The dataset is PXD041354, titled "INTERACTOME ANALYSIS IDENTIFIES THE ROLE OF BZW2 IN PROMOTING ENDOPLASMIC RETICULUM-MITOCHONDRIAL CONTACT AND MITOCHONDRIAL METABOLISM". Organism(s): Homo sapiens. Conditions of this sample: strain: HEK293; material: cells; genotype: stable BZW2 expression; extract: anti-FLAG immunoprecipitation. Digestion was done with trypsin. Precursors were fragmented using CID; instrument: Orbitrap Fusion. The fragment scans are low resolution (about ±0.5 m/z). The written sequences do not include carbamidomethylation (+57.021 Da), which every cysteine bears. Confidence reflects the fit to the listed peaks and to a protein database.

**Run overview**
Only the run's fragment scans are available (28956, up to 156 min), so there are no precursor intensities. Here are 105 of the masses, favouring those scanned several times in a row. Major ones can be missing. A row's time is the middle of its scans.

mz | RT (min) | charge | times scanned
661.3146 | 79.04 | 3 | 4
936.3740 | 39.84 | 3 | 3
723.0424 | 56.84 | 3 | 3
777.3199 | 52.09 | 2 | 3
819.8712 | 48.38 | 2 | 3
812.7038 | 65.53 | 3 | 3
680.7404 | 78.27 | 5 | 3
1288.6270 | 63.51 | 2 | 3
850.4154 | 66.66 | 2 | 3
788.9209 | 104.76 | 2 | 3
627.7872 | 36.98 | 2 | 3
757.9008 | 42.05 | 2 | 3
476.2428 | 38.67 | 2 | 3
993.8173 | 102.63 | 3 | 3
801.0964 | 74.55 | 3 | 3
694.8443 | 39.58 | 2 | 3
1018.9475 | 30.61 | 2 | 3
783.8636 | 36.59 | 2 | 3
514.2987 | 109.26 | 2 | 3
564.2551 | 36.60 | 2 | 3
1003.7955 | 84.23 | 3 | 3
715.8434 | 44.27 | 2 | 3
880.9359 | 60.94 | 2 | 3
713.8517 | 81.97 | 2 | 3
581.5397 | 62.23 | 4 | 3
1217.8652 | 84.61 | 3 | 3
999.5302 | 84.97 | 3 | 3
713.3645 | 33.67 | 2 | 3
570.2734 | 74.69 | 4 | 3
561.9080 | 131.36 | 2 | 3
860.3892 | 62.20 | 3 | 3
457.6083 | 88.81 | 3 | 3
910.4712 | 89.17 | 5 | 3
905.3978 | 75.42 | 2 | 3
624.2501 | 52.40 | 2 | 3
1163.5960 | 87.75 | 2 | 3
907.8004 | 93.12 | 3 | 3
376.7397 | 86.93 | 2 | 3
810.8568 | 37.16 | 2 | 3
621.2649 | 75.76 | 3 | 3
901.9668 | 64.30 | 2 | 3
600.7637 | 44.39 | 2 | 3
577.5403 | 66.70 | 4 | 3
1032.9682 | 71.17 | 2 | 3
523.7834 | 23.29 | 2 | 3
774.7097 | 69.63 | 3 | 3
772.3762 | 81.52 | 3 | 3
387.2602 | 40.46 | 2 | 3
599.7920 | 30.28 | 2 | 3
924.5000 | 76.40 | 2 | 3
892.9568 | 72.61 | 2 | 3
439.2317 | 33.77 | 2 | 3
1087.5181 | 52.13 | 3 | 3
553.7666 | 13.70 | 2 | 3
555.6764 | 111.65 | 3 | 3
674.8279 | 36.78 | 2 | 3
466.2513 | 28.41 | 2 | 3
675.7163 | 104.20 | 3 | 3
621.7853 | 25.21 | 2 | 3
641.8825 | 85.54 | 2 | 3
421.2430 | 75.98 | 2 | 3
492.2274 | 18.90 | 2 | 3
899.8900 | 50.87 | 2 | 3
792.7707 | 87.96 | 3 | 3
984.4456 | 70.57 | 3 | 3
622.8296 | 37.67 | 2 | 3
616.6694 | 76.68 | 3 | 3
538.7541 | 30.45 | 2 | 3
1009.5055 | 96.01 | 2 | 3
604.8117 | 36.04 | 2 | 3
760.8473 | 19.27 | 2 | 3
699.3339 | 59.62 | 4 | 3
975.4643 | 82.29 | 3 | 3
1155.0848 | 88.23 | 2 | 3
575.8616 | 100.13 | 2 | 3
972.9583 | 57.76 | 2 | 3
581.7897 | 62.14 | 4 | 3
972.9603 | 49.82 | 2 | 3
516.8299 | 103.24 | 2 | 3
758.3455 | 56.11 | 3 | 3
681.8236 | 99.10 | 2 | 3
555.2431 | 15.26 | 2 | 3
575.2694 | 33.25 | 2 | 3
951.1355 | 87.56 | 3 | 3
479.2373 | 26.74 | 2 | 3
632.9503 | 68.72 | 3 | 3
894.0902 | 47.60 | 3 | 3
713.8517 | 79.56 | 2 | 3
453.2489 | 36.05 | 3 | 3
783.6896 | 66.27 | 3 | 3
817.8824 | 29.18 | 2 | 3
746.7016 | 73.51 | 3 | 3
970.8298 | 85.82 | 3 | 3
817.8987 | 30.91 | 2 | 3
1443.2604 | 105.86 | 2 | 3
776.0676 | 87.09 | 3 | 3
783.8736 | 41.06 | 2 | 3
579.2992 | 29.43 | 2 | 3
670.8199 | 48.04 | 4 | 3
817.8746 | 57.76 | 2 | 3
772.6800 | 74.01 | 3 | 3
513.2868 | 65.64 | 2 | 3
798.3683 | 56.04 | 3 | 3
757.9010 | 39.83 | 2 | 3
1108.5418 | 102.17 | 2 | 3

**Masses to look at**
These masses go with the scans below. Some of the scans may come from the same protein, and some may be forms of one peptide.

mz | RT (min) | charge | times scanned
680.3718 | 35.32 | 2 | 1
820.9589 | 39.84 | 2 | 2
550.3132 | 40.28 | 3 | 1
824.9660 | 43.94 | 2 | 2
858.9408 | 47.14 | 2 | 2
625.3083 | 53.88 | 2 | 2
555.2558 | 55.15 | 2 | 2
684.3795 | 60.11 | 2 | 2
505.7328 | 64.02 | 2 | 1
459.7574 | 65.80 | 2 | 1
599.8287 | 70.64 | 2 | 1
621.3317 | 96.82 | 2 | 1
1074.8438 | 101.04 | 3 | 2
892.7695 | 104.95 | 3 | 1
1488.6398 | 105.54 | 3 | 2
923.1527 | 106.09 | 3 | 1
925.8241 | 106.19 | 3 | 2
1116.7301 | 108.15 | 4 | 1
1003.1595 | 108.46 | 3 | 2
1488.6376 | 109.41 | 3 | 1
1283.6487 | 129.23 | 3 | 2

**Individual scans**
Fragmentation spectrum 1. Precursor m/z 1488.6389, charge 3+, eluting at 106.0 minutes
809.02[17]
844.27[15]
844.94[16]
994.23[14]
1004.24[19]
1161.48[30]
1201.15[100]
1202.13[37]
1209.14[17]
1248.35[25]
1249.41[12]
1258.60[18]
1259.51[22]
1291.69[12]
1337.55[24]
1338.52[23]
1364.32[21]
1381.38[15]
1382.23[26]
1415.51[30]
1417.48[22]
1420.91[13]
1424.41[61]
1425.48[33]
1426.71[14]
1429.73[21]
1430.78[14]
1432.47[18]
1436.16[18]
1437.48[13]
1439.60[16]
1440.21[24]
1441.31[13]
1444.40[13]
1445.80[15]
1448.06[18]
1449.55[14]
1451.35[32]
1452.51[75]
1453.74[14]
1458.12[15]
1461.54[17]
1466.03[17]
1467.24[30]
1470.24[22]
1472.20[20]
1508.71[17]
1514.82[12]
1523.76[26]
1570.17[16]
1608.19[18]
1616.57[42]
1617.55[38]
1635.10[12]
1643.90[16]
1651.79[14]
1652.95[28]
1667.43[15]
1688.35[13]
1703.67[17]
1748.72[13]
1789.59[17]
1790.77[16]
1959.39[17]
Peak annotations:
1004.24 y8
1616.57 y13
809.02 y13++
844.27 y14++
1201.15 y20++
1258.60 y21++
1337.55 y23++
1381.38 y24++
1437.48 y25++
1466.03 y26++
1608.19 y29++
1651.79 y30++
1161.48 b9
1248.35 b10
1789.59 b16
1424.41 b26++
1249.41 b10 iso1
1617.55 y13 iso1
1790.77 b16 iso1
Top candidate: NQPYIDDEWSGLNGLSSADPNSDWNAPAEEWGNWVDEER as its M+1 isotope
Estimated confidence: 40%
Could also be: NQPYIDDEWSGLN[Deamidated]GLSSADPNSDWNAPAEEWGNWVDEER - 20%; N[Deamidated]QPYIDDEWSGLNGLSSADPNSDWNAPAEEWGNWVDEER - 15%; NQ[Deamidated]PYIDDEWSGLNGLSSADPNSDWNAPAEEWGNWVDEER - 10%
From: Protein LYRIC (MTDH, Q86UE4), if the peptide is right

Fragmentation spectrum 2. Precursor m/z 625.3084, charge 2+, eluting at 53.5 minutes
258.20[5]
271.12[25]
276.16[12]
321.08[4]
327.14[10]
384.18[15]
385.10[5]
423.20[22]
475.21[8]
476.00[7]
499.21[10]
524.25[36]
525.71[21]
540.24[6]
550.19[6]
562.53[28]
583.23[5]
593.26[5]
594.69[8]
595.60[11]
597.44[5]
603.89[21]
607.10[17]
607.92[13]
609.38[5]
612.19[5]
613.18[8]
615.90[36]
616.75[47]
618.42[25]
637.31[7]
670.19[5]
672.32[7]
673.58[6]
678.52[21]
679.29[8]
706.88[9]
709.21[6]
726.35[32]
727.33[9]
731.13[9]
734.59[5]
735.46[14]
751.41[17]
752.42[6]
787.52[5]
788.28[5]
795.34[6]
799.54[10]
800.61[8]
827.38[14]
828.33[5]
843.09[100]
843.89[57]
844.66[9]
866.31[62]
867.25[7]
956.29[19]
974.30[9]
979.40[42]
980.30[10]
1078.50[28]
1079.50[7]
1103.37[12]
Peak annotations:
276.16 y2
423.20 y3
524.25 y4
637.31 y5
751.41 y6
866.31 y7
979.40 y8
1078.50 y9
271.12 b2
384.18 b3
499.21 b4
613.18 b5
726.35 b6
827.38 b7
974.30 b8
1103.37 b9
258.20 y2-H2O
616.75 p-H2O++
385.10 b3 iso1
727.33 b6 iso1
752.42 y6 iso1
828.33 b7 iso1
867.25 y7 iso1
980.30 y8 iso1
1079.50 y9 iso1
Top candidate: [Carbamyl]-QVLDNLTM[Oxidation]EK
Estimated confidence: 90%
From: Keratin, type I cytoskeletal 9 (KRT9, P35527) (or a close relative), a common contaminant

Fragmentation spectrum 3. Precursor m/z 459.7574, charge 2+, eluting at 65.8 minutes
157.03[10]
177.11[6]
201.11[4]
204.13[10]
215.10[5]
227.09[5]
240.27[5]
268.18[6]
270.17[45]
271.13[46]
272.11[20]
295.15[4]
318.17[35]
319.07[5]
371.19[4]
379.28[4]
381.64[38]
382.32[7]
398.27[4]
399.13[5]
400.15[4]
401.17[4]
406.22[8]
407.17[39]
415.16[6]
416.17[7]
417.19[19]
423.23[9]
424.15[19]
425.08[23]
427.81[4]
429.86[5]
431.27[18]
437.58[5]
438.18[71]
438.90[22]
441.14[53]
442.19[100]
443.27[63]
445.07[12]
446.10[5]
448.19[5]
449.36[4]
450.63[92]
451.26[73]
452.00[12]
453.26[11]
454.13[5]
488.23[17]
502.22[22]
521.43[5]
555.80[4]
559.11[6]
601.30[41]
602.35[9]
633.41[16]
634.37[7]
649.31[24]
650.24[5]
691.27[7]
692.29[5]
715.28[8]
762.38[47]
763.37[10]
Peak annotations:
204.13 y2
318.17 y3
431.27 y4
502.22 y5
649.31 y6
762.38 y7
381.64 y7++
157.03 b1
270.17 b2
417.19 b3
488.23 b4
601.30 b5
715.28 b6
399.13 b3-H2O
450.63 p-H2O++
602.35 b5 iso1
650.24 y6 iso1
763.37 y7 iso1
Top candidate: [Carbamyl]-ILM[Oxidation]AINGK
Estimated confidence: 85%
From: Membrane-associated progesterone receptor component 1 (PGRMC1, O00264)

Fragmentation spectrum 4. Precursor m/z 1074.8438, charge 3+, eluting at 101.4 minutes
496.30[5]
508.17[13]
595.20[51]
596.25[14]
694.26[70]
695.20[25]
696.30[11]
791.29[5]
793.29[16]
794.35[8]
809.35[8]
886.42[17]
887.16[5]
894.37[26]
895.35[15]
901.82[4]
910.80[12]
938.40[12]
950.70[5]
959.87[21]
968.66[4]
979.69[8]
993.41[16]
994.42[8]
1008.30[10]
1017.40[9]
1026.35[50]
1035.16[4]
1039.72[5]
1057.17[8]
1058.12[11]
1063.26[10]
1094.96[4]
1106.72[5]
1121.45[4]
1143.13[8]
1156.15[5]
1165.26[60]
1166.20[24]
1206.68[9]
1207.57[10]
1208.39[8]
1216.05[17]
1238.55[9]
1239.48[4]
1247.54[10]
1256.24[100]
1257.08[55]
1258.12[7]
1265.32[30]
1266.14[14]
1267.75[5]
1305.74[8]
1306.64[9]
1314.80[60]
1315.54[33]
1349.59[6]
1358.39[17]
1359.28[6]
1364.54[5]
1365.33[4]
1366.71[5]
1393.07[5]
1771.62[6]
Peak annotations:
508.17 y4
694.26 y6
793.29 y7
894.37 y8
993.41 y9
1121.45 y10
1143.13 y19++
1207.57 y20++
1364.54 y23++
496.30 b5
809.35 b8
938.40 b9
1238.55 b11
1366.71 b12
1771.62 b15
886.42 b15++
979.69 b16++
1008.30 b17++
1165.26 b20++
1216.05 b21++
1265.32 b22++
1358.39 b24++
1247.54 y12-H2O
1156.15 b20-H2O++
1206.68 b21-H2O++
1256.24 b22-H2O++
595.20 y5 or b6
1305.74 b23-H2O++ or y22-H2O++
1314.80 b23++ or y22++
695.20 y6 iso1
794.35 y7 iso1
895.35 y8 iso1
994.42 y9 iso1
1239.48 b11 iso1
Top candidate: NPNAVVTLENWQFEEWGSQVTVVSSDMR
Estimated confidence: 99%
From: Protein arginine N-methyltransferase 5 (PRMT5, O14744)

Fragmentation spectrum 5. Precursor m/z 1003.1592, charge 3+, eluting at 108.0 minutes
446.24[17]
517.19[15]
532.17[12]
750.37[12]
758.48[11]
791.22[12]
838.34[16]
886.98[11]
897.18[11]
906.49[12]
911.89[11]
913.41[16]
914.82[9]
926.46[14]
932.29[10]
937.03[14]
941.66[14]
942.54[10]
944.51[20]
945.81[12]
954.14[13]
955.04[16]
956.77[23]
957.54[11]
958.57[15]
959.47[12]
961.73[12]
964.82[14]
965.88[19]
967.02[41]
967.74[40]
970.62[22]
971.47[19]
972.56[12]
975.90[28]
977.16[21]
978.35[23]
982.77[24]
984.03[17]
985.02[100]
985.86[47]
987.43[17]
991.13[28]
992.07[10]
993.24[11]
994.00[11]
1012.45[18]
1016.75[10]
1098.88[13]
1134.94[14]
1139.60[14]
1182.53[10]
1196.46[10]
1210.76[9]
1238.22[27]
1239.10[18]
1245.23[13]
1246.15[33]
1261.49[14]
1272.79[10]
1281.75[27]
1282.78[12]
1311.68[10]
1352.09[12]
Peak annotations:
750.37 y6
1012.45 y8
1182.53 y10
1311.68 y11
1016.75 y17++
913.41 b17++
958.57 b10-H2O
758.48 b15-H2O++ or b8-H2O
959.47 b10-H2O iso1
Top candidate: TLSSSTQASIEIDSLYEGIDFYTSITR[Label:13C(6)15N(4)]
Estimated confidence: 90%
From: Heat shock cognate 71 kDa protein (HSPA8, P11142)

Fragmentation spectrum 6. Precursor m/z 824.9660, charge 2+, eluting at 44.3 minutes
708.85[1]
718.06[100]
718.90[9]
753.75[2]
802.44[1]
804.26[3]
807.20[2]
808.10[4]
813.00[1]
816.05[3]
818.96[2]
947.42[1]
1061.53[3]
Peak annotations: none made
Top candidate: not identified

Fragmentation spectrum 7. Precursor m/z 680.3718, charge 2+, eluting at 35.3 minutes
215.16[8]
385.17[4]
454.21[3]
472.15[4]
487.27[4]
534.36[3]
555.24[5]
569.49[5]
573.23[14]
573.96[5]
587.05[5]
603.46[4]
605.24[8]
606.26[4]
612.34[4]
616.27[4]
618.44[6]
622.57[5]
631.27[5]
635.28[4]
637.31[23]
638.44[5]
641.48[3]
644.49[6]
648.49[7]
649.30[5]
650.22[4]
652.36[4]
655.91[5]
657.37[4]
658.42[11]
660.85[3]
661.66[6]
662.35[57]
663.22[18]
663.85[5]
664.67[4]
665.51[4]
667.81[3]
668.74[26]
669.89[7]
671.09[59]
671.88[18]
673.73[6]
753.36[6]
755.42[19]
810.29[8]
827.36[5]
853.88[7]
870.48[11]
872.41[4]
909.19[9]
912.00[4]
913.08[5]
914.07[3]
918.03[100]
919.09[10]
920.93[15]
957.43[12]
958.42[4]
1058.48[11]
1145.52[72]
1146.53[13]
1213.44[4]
Peak annotations:
658.42 y6
755.42 y7
870.48 y8
957.43 y9
1058.48 y10
1145.52 y11
573.23 y11++
215.16 b2
605.24 b6
385.17 b4-H2O
472.15 b5-H2O
671.09 p-H2O++
958.42 y9 iso1
1146.53 y11 iso1
Top candidate: TISTSDPAEVLVK
Estimated confidence: 99%
From: Protein LYRIC (MTDH, Q86UE4)

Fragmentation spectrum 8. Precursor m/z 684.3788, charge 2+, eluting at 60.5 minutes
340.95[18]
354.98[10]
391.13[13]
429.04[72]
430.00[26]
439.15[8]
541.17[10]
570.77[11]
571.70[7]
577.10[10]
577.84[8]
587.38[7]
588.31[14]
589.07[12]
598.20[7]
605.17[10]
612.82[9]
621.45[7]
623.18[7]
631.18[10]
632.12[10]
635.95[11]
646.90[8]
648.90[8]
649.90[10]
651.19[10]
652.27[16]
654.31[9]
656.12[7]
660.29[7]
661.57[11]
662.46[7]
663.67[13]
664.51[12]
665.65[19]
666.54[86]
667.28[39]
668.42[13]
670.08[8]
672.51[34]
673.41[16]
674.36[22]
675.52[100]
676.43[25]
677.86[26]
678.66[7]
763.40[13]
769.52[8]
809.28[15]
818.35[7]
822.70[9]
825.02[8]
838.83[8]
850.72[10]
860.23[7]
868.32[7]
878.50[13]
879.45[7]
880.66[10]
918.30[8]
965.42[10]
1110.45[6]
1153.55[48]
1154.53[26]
Compared with scan 7, this peptide measures about 8.01 Da heavier. Recurring here: scan 7's b6. Shifted by that mass: that scan's y6 to 666.54, y7 to 763.40, y8 to 878.50, y9 to 965.42, y11 to 1153.55.
Peak annotations:
666.54 y6
763.40 y7
878.50 y8
965.42 y9
1153.55 y11
605.17 b6
587.38 b6-H2O
675.52 p-H2O++
879.45 y8 iso1
1154.53 y11 iso1
Top candidate: TISTSDPAEVLVK[Label:13C(6)15N(2)]
Estimated confidence: 50%
From: Protein LYRIC (MTDH, Q86UE4), if the peptide is right

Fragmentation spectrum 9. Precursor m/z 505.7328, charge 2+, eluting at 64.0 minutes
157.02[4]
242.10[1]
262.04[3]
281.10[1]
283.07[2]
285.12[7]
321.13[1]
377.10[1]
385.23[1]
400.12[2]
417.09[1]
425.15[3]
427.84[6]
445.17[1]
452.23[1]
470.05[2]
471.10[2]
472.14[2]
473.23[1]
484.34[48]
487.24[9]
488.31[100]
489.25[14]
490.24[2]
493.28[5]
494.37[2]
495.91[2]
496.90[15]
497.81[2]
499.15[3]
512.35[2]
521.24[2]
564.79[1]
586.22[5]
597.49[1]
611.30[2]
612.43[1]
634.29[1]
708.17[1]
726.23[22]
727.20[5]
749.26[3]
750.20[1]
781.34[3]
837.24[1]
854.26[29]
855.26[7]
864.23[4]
Peak annotations:
262.04 y2
425.15 y3
611.30 y4
726.23 y5
854.26 y6
427.84 y6++
157.02 b1
285.12 b2
586.22 b4
749.26 b5
864.23 b6
496.90 p-H2O++
612.43 y4 iso1
727.20 y5 iso1
750.20 b5 iso1
855.26 y6 iso1
Top candidate: [Carbamyl]-IQDWYDK
Estimated confidence: 90%
From: Keratin, type I cytoskeletal 9 (KRT9, P35527) (or a close relative), a common contaminant

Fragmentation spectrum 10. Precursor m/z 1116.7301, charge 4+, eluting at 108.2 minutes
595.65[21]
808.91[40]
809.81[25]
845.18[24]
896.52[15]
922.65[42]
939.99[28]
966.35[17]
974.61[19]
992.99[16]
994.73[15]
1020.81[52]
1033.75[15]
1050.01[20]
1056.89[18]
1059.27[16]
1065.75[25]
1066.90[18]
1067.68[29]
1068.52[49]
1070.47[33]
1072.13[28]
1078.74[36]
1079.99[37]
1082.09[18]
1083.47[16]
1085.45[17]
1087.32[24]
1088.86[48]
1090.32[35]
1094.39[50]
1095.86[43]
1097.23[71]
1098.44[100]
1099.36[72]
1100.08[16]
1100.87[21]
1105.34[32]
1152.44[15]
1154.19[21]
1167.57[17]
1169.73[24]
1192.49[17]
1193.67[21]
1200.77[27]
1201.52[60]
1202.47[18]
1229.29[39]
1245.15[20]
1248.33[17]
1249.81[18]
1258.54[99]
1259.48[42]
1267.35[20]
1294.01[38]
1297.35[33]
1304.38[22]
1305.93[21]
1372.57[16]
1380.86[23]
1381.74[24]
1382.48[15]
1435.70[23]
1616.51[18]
Peak annotations:
1616.51 y13
808.91 y13++
994.73 y16++
1152.44 y19++
1258.54 y21++
1294.01 y22++
1248.33 b10
Top candidate: NQPYIDDEWSGLNGLSSADPNSDWNAPAEEWGNWVDEER as its M+1 isotope
Estimated confidence: 30%
Could also be: NQPYIDDEWSGLN[Deamidated]GLSSADPNSDWNAPAEEWGNWVDEER - 15%
From: Protein LYRIC (MTDH, Q86UE4), if the peptide is right

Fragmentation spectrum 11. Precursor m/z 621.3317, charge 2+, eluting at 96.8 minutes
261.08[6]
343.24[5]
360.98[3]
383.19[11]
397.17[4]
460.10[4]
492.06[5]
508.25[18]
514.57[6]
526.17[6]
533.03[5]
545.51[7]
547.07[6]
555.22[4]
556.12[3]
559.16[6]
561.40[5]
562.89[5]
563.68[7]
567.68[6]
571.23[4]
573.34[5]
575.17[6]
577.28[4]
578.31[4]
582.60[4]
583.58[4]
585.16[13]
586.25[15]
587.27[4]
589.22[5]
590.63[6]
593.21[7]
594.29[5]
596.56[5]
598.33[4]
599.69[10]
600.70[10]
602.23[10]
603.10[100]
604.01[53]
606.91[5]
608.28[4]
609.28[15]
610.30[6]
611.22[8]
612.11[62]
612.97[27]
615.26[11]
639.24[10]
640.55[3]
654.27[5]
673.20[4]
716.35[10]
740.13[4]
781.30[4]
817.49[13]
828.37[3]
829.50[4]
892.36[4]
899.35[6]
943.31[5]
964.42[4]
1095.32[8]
Peak annotations:
343.24 y3
603.10 y5
716.35 y6
817.49 y7
964.42 y8
526.17 b4
639.24 b5
899.35 b7
586.25 y5-NH3
508.25 b4-H2O
397.17 a3
611.22 a5
612.11 p-H2O++
587.27 y5-NH3 iso1
604.01 y5 iso1
Top candidate: [Carbamyl]-FSFTLPYPVK
Estimated confidence: 85%
From: Very-long-chain (3R)-3-hydroxyacyl-CoA dehydratase 3 (HACD3, Q9P035)

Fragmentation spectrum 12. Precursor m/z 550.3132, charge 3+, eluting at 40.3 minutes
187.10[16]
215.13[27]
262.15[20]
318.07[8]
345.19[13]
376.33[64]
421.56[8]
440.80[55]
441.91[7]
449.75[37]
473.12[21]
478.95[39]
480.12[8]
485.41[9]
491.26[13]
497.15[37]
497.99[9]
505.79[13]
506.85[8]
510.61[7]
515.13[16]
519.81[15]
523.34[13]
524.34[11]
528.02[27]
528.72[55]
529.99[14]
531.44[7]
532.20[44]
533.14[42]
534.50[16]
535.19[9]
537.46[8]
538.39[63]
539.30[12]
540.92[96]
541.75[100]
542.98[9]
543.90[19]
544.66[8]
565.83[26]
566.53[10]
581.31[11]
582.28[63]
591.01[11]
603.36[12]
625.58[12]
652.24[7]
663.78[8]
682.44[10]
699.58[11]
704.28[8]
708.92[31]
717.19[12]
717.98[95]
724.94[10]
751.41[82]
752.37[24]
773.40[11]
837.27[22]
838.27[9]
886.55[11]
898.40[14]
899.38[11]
Peak annotations:
751.41 y7
440.80 y8++
491.26 y9++
535.19 y10++
717.98 y14++
215.13 b2
581.31 b6
898.40 b9
449.75 b9++
541.75 b11++
582.28 b12-H2O++
187.10 a2
376.33 b8-H2O++ or y7++
752.37 y7 iso1
Top candidate: TLPPATSTEPSVILSK[Label:13C(6)15N(2)]
Estimated confidence: 90%
From: Protein LYRIC (MTDH, Q86UE4)

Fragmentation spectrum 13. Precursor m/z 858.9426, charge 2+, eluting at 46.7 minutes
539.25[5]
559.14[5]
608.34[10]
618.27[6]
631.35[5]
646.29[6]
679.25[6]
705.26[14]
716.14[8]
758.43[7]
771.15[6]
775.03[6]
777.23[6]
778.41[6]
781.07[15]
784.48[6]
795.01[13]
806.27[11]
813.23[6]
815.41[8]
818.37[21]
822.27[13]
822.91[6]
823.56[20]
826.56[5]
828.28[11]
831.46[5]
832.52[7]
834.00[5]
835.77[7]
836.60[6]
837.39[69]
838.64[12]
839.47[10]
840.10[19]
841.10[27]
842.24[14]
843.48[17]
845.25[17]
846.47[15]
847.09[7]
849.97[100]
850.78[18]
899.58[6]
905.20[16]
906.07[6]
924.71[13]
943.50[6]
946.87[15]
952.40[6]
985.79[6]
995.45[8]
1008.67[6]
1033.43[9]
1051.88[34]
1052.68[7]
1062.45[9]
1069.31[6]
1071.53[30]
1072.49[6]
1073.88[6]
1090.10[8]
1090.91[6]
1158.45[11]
Peak annotations:
631.35 y5
845.25 y7
1071.53 y9
1158.45 y10
608.34 y11++
716.14 y13++
781.07 y14++
559.14 b5
646.29 b6
828.28 y7-NH3
618.27 a6
849.97 p-H2O++
1072.49 y9 iso1
Top candidate: [Carbamyl]-LESEGSPETLTNLRK
Estimated confidence: 90%
From: Very-long-chain (3R)-3-hydroxyacyl-CoA dehydratase 3 (HACD3, Q9P035)

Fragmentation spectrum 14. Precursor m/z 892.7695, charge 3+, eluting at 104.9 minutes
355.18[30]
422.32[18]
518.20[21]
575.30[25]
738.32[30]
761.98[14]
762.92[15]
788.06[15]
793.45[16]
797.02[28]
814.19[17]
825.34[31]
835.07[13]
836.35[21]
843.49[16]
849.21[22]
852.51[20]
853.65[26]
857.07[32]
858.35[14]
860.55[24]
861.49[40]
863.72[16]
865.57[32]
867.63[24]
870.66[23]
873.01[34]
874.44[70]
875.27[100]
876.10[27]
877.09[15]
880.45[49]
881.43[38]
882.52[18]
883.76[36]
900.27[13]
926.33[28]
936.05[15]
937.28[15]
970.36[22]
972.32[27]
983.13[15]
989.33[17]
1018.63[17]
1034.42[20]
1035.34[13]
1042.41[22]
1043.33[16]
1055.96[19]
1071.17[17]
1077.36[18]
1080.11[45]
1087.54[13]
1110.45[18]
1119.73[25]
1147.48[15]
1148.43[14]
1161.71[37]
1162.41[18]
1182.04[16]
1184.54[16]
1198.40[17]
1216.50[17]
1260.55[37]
Peak annotations:
355.18 y3
518.20 y4
575.30 y5
738.32 y6
825.34 y7
972.32 y8
1034.42 b10
1147.48 b11
1260.55 b12
926.33 b17++
970.36 b18++
1080.11 b20++
1161.71 b21++
1042.41 b19-H2O++
1071.17 b20-H2O++
1035.34 b10 iso1
Top candidate: IGWSLTTSGMLLGEEEFSYGYSLK[Label:13C(6)15N(2)]
Estimated confidence: 90%
From: Heterogeneous nuclear ribonucleoprotein U (HNRNPU, Q00839)

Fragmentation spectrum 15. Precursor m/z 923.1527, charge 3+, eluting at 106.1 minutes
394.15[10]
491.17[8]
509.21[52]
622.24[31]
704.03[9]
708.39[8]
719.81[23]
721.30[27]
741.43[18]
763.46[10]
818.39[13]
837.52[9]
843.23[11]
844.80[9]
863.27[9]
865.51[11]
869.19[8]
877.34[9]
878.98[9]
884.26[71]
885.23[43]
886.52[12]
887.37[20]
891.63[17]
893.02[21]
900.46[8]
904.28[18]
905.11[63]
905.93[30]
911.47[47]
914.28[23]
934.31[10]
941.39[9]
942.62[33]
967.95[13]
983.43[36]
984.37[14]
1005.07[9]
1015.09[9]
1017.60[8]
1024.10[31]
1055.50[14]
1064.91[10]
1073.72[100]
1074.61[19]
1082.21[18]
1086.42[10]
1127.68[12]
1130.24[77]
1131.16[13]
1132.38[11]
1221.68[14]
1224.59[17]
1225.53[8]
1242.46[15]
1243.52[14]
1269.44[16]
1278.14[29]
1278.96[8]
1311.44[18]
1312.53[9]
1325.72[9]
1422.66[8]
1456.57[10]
Peak annotations:
394.15 y3
509.21 y4
622.24 y5
721.30 y6
884.26 y7
983.43 y8
763.46 y13++
863.27 y15++
1127.68 y20++
1221.68 y22++
1278.14 y23++
741.43 b7
941.39 b9
893.02 b17++
942.62 b18++
1024.10 b19++
1073.72 b20++
1130.24 b21++
491.17 y4-H2O
905.11 y16-H2O++
1005.07 y18-H2O++
1224.59 b12-H2O
1015.09 b19-H2O++
1311.44 y11 or b24++
1325.72 b13-H2O or y24-H2O++
885.23 y7 iso1
984.37 y8 iso1
1225.53 b12-H2O iso1
Top candidate: VILSTNIAETSITINDVVYVIDSCK
Estimated confidence: 99%
From: ATP-dependent RNA helicase A (DHX9, Q08211)

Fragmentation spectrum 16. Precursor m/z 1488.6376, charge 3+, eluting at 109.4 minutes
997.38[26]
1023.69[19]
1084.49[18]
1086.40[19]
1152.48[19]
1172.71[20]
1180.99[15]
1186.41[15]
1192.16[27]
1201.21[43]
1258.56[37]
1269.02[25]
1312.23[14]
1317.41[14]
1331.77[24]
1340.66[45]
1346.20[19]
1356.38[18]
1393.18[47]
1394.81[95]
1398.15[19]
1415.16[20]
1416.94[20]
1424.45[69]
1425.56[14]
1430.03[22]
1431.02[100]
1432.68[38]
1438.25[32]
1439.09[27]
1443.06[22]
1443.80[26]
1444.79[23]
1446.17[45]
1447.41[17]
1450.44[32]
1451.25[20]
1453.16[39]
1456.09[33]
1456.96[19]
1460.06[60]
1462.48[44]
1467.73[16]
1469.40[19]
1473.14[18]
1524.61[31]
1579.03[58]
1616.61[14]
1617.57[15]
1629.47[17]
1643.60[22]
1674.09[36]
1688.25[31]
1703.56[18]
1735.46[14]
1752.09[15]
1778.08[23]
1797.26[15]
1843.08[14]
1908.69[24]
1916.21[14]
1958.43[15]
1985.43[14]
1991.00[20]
Peak annotations:
1616.61 y13
1152.48 y19++
1201.21 y20++
1258.56 y21++
1180.99 b22++
1331.77 b24++
1424.45 b26++
1908.69 b34++
1958.43 b35++
1192.16 y20-H2O++
1415.16 b26-H2O++
1617.57 y13 iso1
Top candidate: NQPYIDDEWSGLNGLSSADPNSDWNAPAEEWGNWVDEER as its M+1 isotope
Estimated confidence: 30%
Could also be: NQPYIDDEWSGLN[Deamidated]GLSSADPNSDWNAPAEEWGNWVDEER - 10%
From: Protein LYRIC (MTDH, Q86UE4), if the peptide is right

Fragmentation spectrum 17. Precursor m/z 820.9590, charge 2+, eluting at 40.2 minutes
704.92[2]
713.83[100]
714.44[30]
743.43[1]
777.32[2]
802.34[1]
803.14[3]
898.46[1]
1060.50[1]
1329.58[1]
Compared with scan 12, this peptide measures about 8.01 Da lighter. Recurring here: scan 12's b9. Shifted by that mass, divided by the ion's charge: that scan's y7 to 743.43, y14++ to 713.83.
Peak annotations:
743.43 y7
713.83 y14++
898.46 b9
Top candidate: TLPPATSTEPSVILSK
Estimated confidence: 90%
From: Protein LYRIC (MTDH, Q86UE4)

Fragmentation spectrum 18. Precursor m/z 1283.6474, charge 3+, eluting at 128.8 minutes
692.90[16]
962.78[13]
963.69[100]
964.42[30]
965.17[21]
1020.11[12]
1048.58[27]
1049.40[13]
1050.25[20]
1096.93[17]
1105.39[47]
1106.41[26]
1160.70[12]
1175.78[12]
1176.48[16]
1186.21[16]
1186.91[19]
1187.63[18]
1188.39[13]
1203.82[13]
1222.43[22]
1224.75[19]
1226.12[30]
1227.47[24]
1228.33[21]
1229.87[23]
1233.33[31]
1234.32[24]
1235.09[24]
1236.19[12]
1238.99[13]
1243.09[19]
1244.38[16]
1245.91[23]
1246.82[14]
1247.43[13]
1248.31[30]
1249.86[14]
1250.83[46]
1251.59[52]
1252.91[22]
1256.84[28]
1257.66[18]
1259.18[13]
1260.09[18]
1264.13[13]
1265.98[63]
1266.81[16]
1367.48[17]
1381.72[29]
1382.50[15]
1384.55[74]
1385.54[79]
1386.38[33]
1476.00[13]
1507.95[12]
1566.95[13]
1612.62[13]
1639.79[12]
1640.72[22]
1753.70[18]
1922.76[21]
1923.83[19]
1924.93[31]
Peak annotations:
1384.55 y12
692.90 y12++
963.69 y17++
1020.11 y18++
1048.58 y19++
1105.39 y20++
1186.91 y21++
1222.43 y22++
1250.83 y23++
1381.72 y25++
1566.95 y28++
1640.72 b15
1753.70 b16
962.78 b18++
1176.48 b22++
1233.33 b23++
Top candidate: NSEAAMLQELN[Deamidated]FGAYLGLPAFLLPLNQEDNTNLAR
Estimated confidence: 55%
Could also be: NSEAAMLQ[Deamidated]ELNFGAYLGLPAFLLPLNQEDNTNLAR - 10%; N[Deamidated]SEAAMLQELNFGAYLGLPAFLLPLNQEDNTNLAR - 10%
From: Protein arginine N-methyltransferase 5 (PRMT5, O14744), if the peptide is right

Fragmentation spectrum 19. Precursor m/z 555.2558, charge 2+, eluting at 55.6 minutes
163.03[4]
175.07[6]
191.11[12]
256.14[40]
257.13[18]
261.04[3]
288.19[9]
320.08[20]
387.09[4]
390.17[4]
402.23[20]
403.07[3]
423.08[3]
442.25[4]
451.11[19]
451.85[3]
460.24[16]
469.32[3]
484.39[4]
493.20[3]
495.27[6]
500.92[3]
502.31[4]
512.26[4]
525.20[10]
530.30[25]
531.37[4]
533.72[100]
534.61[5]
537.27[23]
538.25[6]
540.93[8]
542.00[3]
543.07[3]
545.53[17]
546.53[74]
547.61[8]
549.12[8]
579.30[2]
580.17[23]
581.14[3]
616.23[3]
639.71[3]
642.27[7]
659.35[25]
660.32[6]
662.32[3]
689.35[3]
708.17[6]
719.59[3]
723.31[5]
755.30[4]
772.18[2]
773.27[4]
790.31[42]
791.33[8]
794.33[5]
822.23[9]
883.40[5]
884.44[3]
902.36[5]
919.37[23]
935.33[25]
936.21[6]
Peak annotations:
175.07 y1
288.19 y2
402.23 y3
530.30 y4
659.35 y5
790.31 y6
919.37 y7
460.24 y7++
191.11 b1
320.08 b2
451.11 b3
580.17 b4
708.17 b5
822.23 b6
935.33 b7
512.26 y4-H2O
642.27 y5-NH3
902.36 y7-NH3
163.03 a1
423.08 a3
546.53 p-H2O++
403.07 y3 iso1
531.37 y4 iso1
581.14 b4 iso1
660.32 y5 iso1
791.33 y6 iso1
936.21 b7 iso1
Top candidate: [Carbamyl]-FEMEQNLR
Estimated confidence: 90%
From: Keratin, type I cytoskeletal 9 (KRT9, P35527) (or a close relative), a common contaminant

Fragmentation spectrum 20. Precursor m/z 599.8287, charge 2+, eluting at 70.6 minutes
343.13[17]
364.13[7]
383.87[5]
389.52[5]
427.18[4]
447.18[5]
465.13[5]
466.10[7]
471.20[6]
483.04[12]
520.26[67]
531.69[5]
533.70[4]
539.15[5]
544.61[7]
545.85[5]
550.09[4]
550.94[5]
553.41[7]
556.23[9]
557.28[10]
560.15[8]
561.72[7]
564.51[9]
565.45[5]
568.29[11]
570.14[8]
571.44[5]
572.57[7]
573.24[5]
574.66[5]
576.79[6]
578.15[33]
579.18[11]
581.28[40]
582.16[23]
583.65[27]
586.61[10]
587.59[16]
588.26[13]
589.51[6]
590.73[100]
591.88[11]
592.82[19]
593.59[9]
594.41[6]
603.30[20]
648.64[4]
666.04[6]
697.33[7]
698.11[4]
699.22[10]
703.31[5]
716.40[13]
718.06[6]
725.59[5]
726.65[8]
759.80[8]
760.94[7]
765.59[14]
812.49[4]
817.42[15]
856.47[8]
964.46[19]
Compared with scan 11, the neutral mass is about 43.01 Da lighter. Recurring here: that scan's y3, y5, y6, y7 and y8. Shifted by that mass: that scan's b7 to 856.47.
Peak annotations:
343.13 y3
603.30 y5
716.40 y6
817.42 y7
964.46 y8
856.47 b7
364.13 b3-H2O
465.13 b4-H2O
578.15 b5-H2O
568.29 a5
483.04 b4 or y8++
590.73 p-H2O++
579.18 b5-H2O iso1
Top candidate: FSFTLPYPVK
Estimated confidence: 99%
From: Very-long-chain (3R)-3-hydroxyacyl-CoA dehydratase 3 (HACD3, Q9P035)

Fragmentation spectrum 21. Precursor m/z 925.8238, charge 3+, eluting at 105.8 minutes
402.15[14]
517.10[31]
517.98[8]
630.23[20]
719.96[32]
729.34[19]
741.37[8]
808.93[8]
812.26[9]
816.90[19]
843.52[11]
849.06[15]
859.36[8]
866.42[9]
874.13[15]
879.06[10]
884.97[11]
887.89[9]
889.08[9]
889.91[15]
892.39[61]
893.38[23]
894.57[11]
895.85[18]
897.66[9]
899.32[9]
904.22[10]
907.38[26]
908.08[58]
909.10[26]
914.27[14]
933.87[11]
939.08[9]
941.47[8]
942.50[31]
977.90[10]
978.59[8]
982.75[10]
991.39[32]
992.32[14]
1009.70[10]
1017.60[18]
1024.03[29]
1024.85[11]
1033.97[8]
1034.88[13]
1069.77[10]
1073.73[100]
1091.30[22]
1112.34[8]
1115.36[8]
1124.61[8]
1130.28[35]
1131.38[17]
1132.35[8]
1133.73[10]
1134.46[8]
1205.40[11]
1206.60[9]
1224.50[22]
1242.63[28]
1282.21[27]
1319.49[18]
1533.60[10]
Against scan 15, this peptide measures about 8.01 Da heavier. The peaks in common include scan 15's b7, b9, b18++, b19++, b20++ and b21++. Shifted by that mass: scan 15's y3 to 402.15, y4 to 517.10, y5 to 630.23, y6 to 729.34, y7 to 892.39.
Peak annotations:
402.15 y3
517.10 y4
630.23 y5
729.34 y6
892.39 y7
991.39 y8
1205.40 y10
1319.49 y11
1533.60 y13
982.75 y17++
1282.21 y23++
741.37 b7
941.47 b9
1242.63 b12
843.52 b16++
942.50 b18++
1024.03 b19++
1073.73 b20++
1130.28 b21++
859.36 y15-NH3++
719.96 b14-H2O++
517.98 y4 iso1
893.38 y7 iso1
992.32 y8 iso1
1206.60 y10 iso1
Top candidate: VILSTNIAETSITINDVVYVIDSCK[Label:13C(6)15N(2)]
Estimated confidence: 99%
From: ATP-dependent RNA helicase A (DHX9, Q08211)

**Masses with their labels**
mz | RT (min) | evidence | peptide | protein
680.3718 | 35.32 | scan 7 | TISTSDPAEVLVK | MTDH
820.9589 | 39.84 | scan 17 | TLPPATSTEPSVILSK | MTDH
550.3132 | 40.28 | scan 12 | TLPPATSTEPSVILSK[Label:13C(6)15N(2)] | MTDH
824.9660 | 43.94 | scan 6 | unknown | -
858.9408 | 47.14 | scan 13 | [Carbamyl]-LESEGSPETLTNLRK | HACD3
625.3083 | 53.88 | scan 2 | [Carbamyl]-QVLDNLTM[Oxidation]EK | KRT9 (or a close relative), a contaminant
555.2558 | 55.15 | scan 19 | [Carbamyl]-FEMEQNLR | KRT9 (or a close relative), a contaminant
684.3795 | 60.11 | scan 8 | TISTSDPAEVLVK[Label:13C(6)15N(2)] (uncertain) | MTDH, if the peptide is right
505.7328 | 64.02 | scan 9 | [Carbamyl]-IQDWYDK | KRT9 (or a close relative), a contaminant
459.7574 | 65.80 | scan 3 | [Carbamyl]-ILM[Oxidation]AINGK | PGRMC1
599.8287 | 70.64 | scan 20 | FSFTLPYPVK | HACD3
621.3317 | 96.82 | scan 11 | [Carbamyl]-FSFTLPYPVK | HACD3
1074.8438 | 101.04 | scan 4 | NPNAVVTLENWQFEEWGSQVTVVSSDMR | PRMT5
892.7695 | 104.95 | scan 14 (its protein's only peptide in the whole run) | IGWSLTTSGMLLGEEEFSYGYSLK[Label:13C(6)15N(2)] | HNRNPU (rests on one peptide)
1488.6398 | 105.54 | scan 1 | NQPYIDDEWSGLNGLSSADPNSDWNAPAEEWGNWVDEER as its M+1 isotope (only a guess) | MTDH, if the peptide is right
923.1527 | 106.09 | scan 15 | VILSTNIAETSITINDVVYVIDSCK | DHX9
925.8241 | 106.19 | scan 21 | VILSTNIAETSITINDVVYVIDSCK[Label:13C(6)15N(2)] | DHX9
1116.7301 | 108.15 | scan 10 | NQPYIDDEWSGLNGLSSADPNSDWNAPAEEWGNWVDEER as its M+1 isotope (only a guess) | MTDH, if the peptide is right
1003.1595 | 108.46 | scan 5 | TLSSSTQASIEIDSLYEGIDFYTSITR[Label:13C(6)15N(4)] | HSPA8
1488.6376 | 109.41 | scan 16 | NQPYIDDEWSGLNGLSSADPNSDWNAPAEEWGNWVDEER as its M+1 isotope (only a guess) | MTDH, if the peptide is right
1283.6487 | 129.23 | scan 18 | NSEAAMLQELN[Deamidated]FGAYLGLPAFLLPLNQEDNTNLAR (uncertain) | PRMT5, if the peptide is right

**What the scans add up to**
- Scans 2, 9 and 19: 3 peptides of Keratin, type I cytoskeletal 9 (KRT9, P35527), a common contaminant. These scans cover residues 185-191, 243-250 and 262-271 of its 623 residues.
- Scans 7, 12 and 17: 2 peptides of Protein LYRIC (MTDH, Q86UE4). These scans cover residues 492-504 and 511-526 of its 582 residues. Scans 1, 8, 10 and 16 may belong here too.
- Scans 11, 13 and 20: 2 peptides of Very-long-chain (3R)-3-hydroxyacyl-CoA dehydratase 3 (HACD3, Q9P035). These scans cover residues 133-147 and 310-319 of its 362 residues.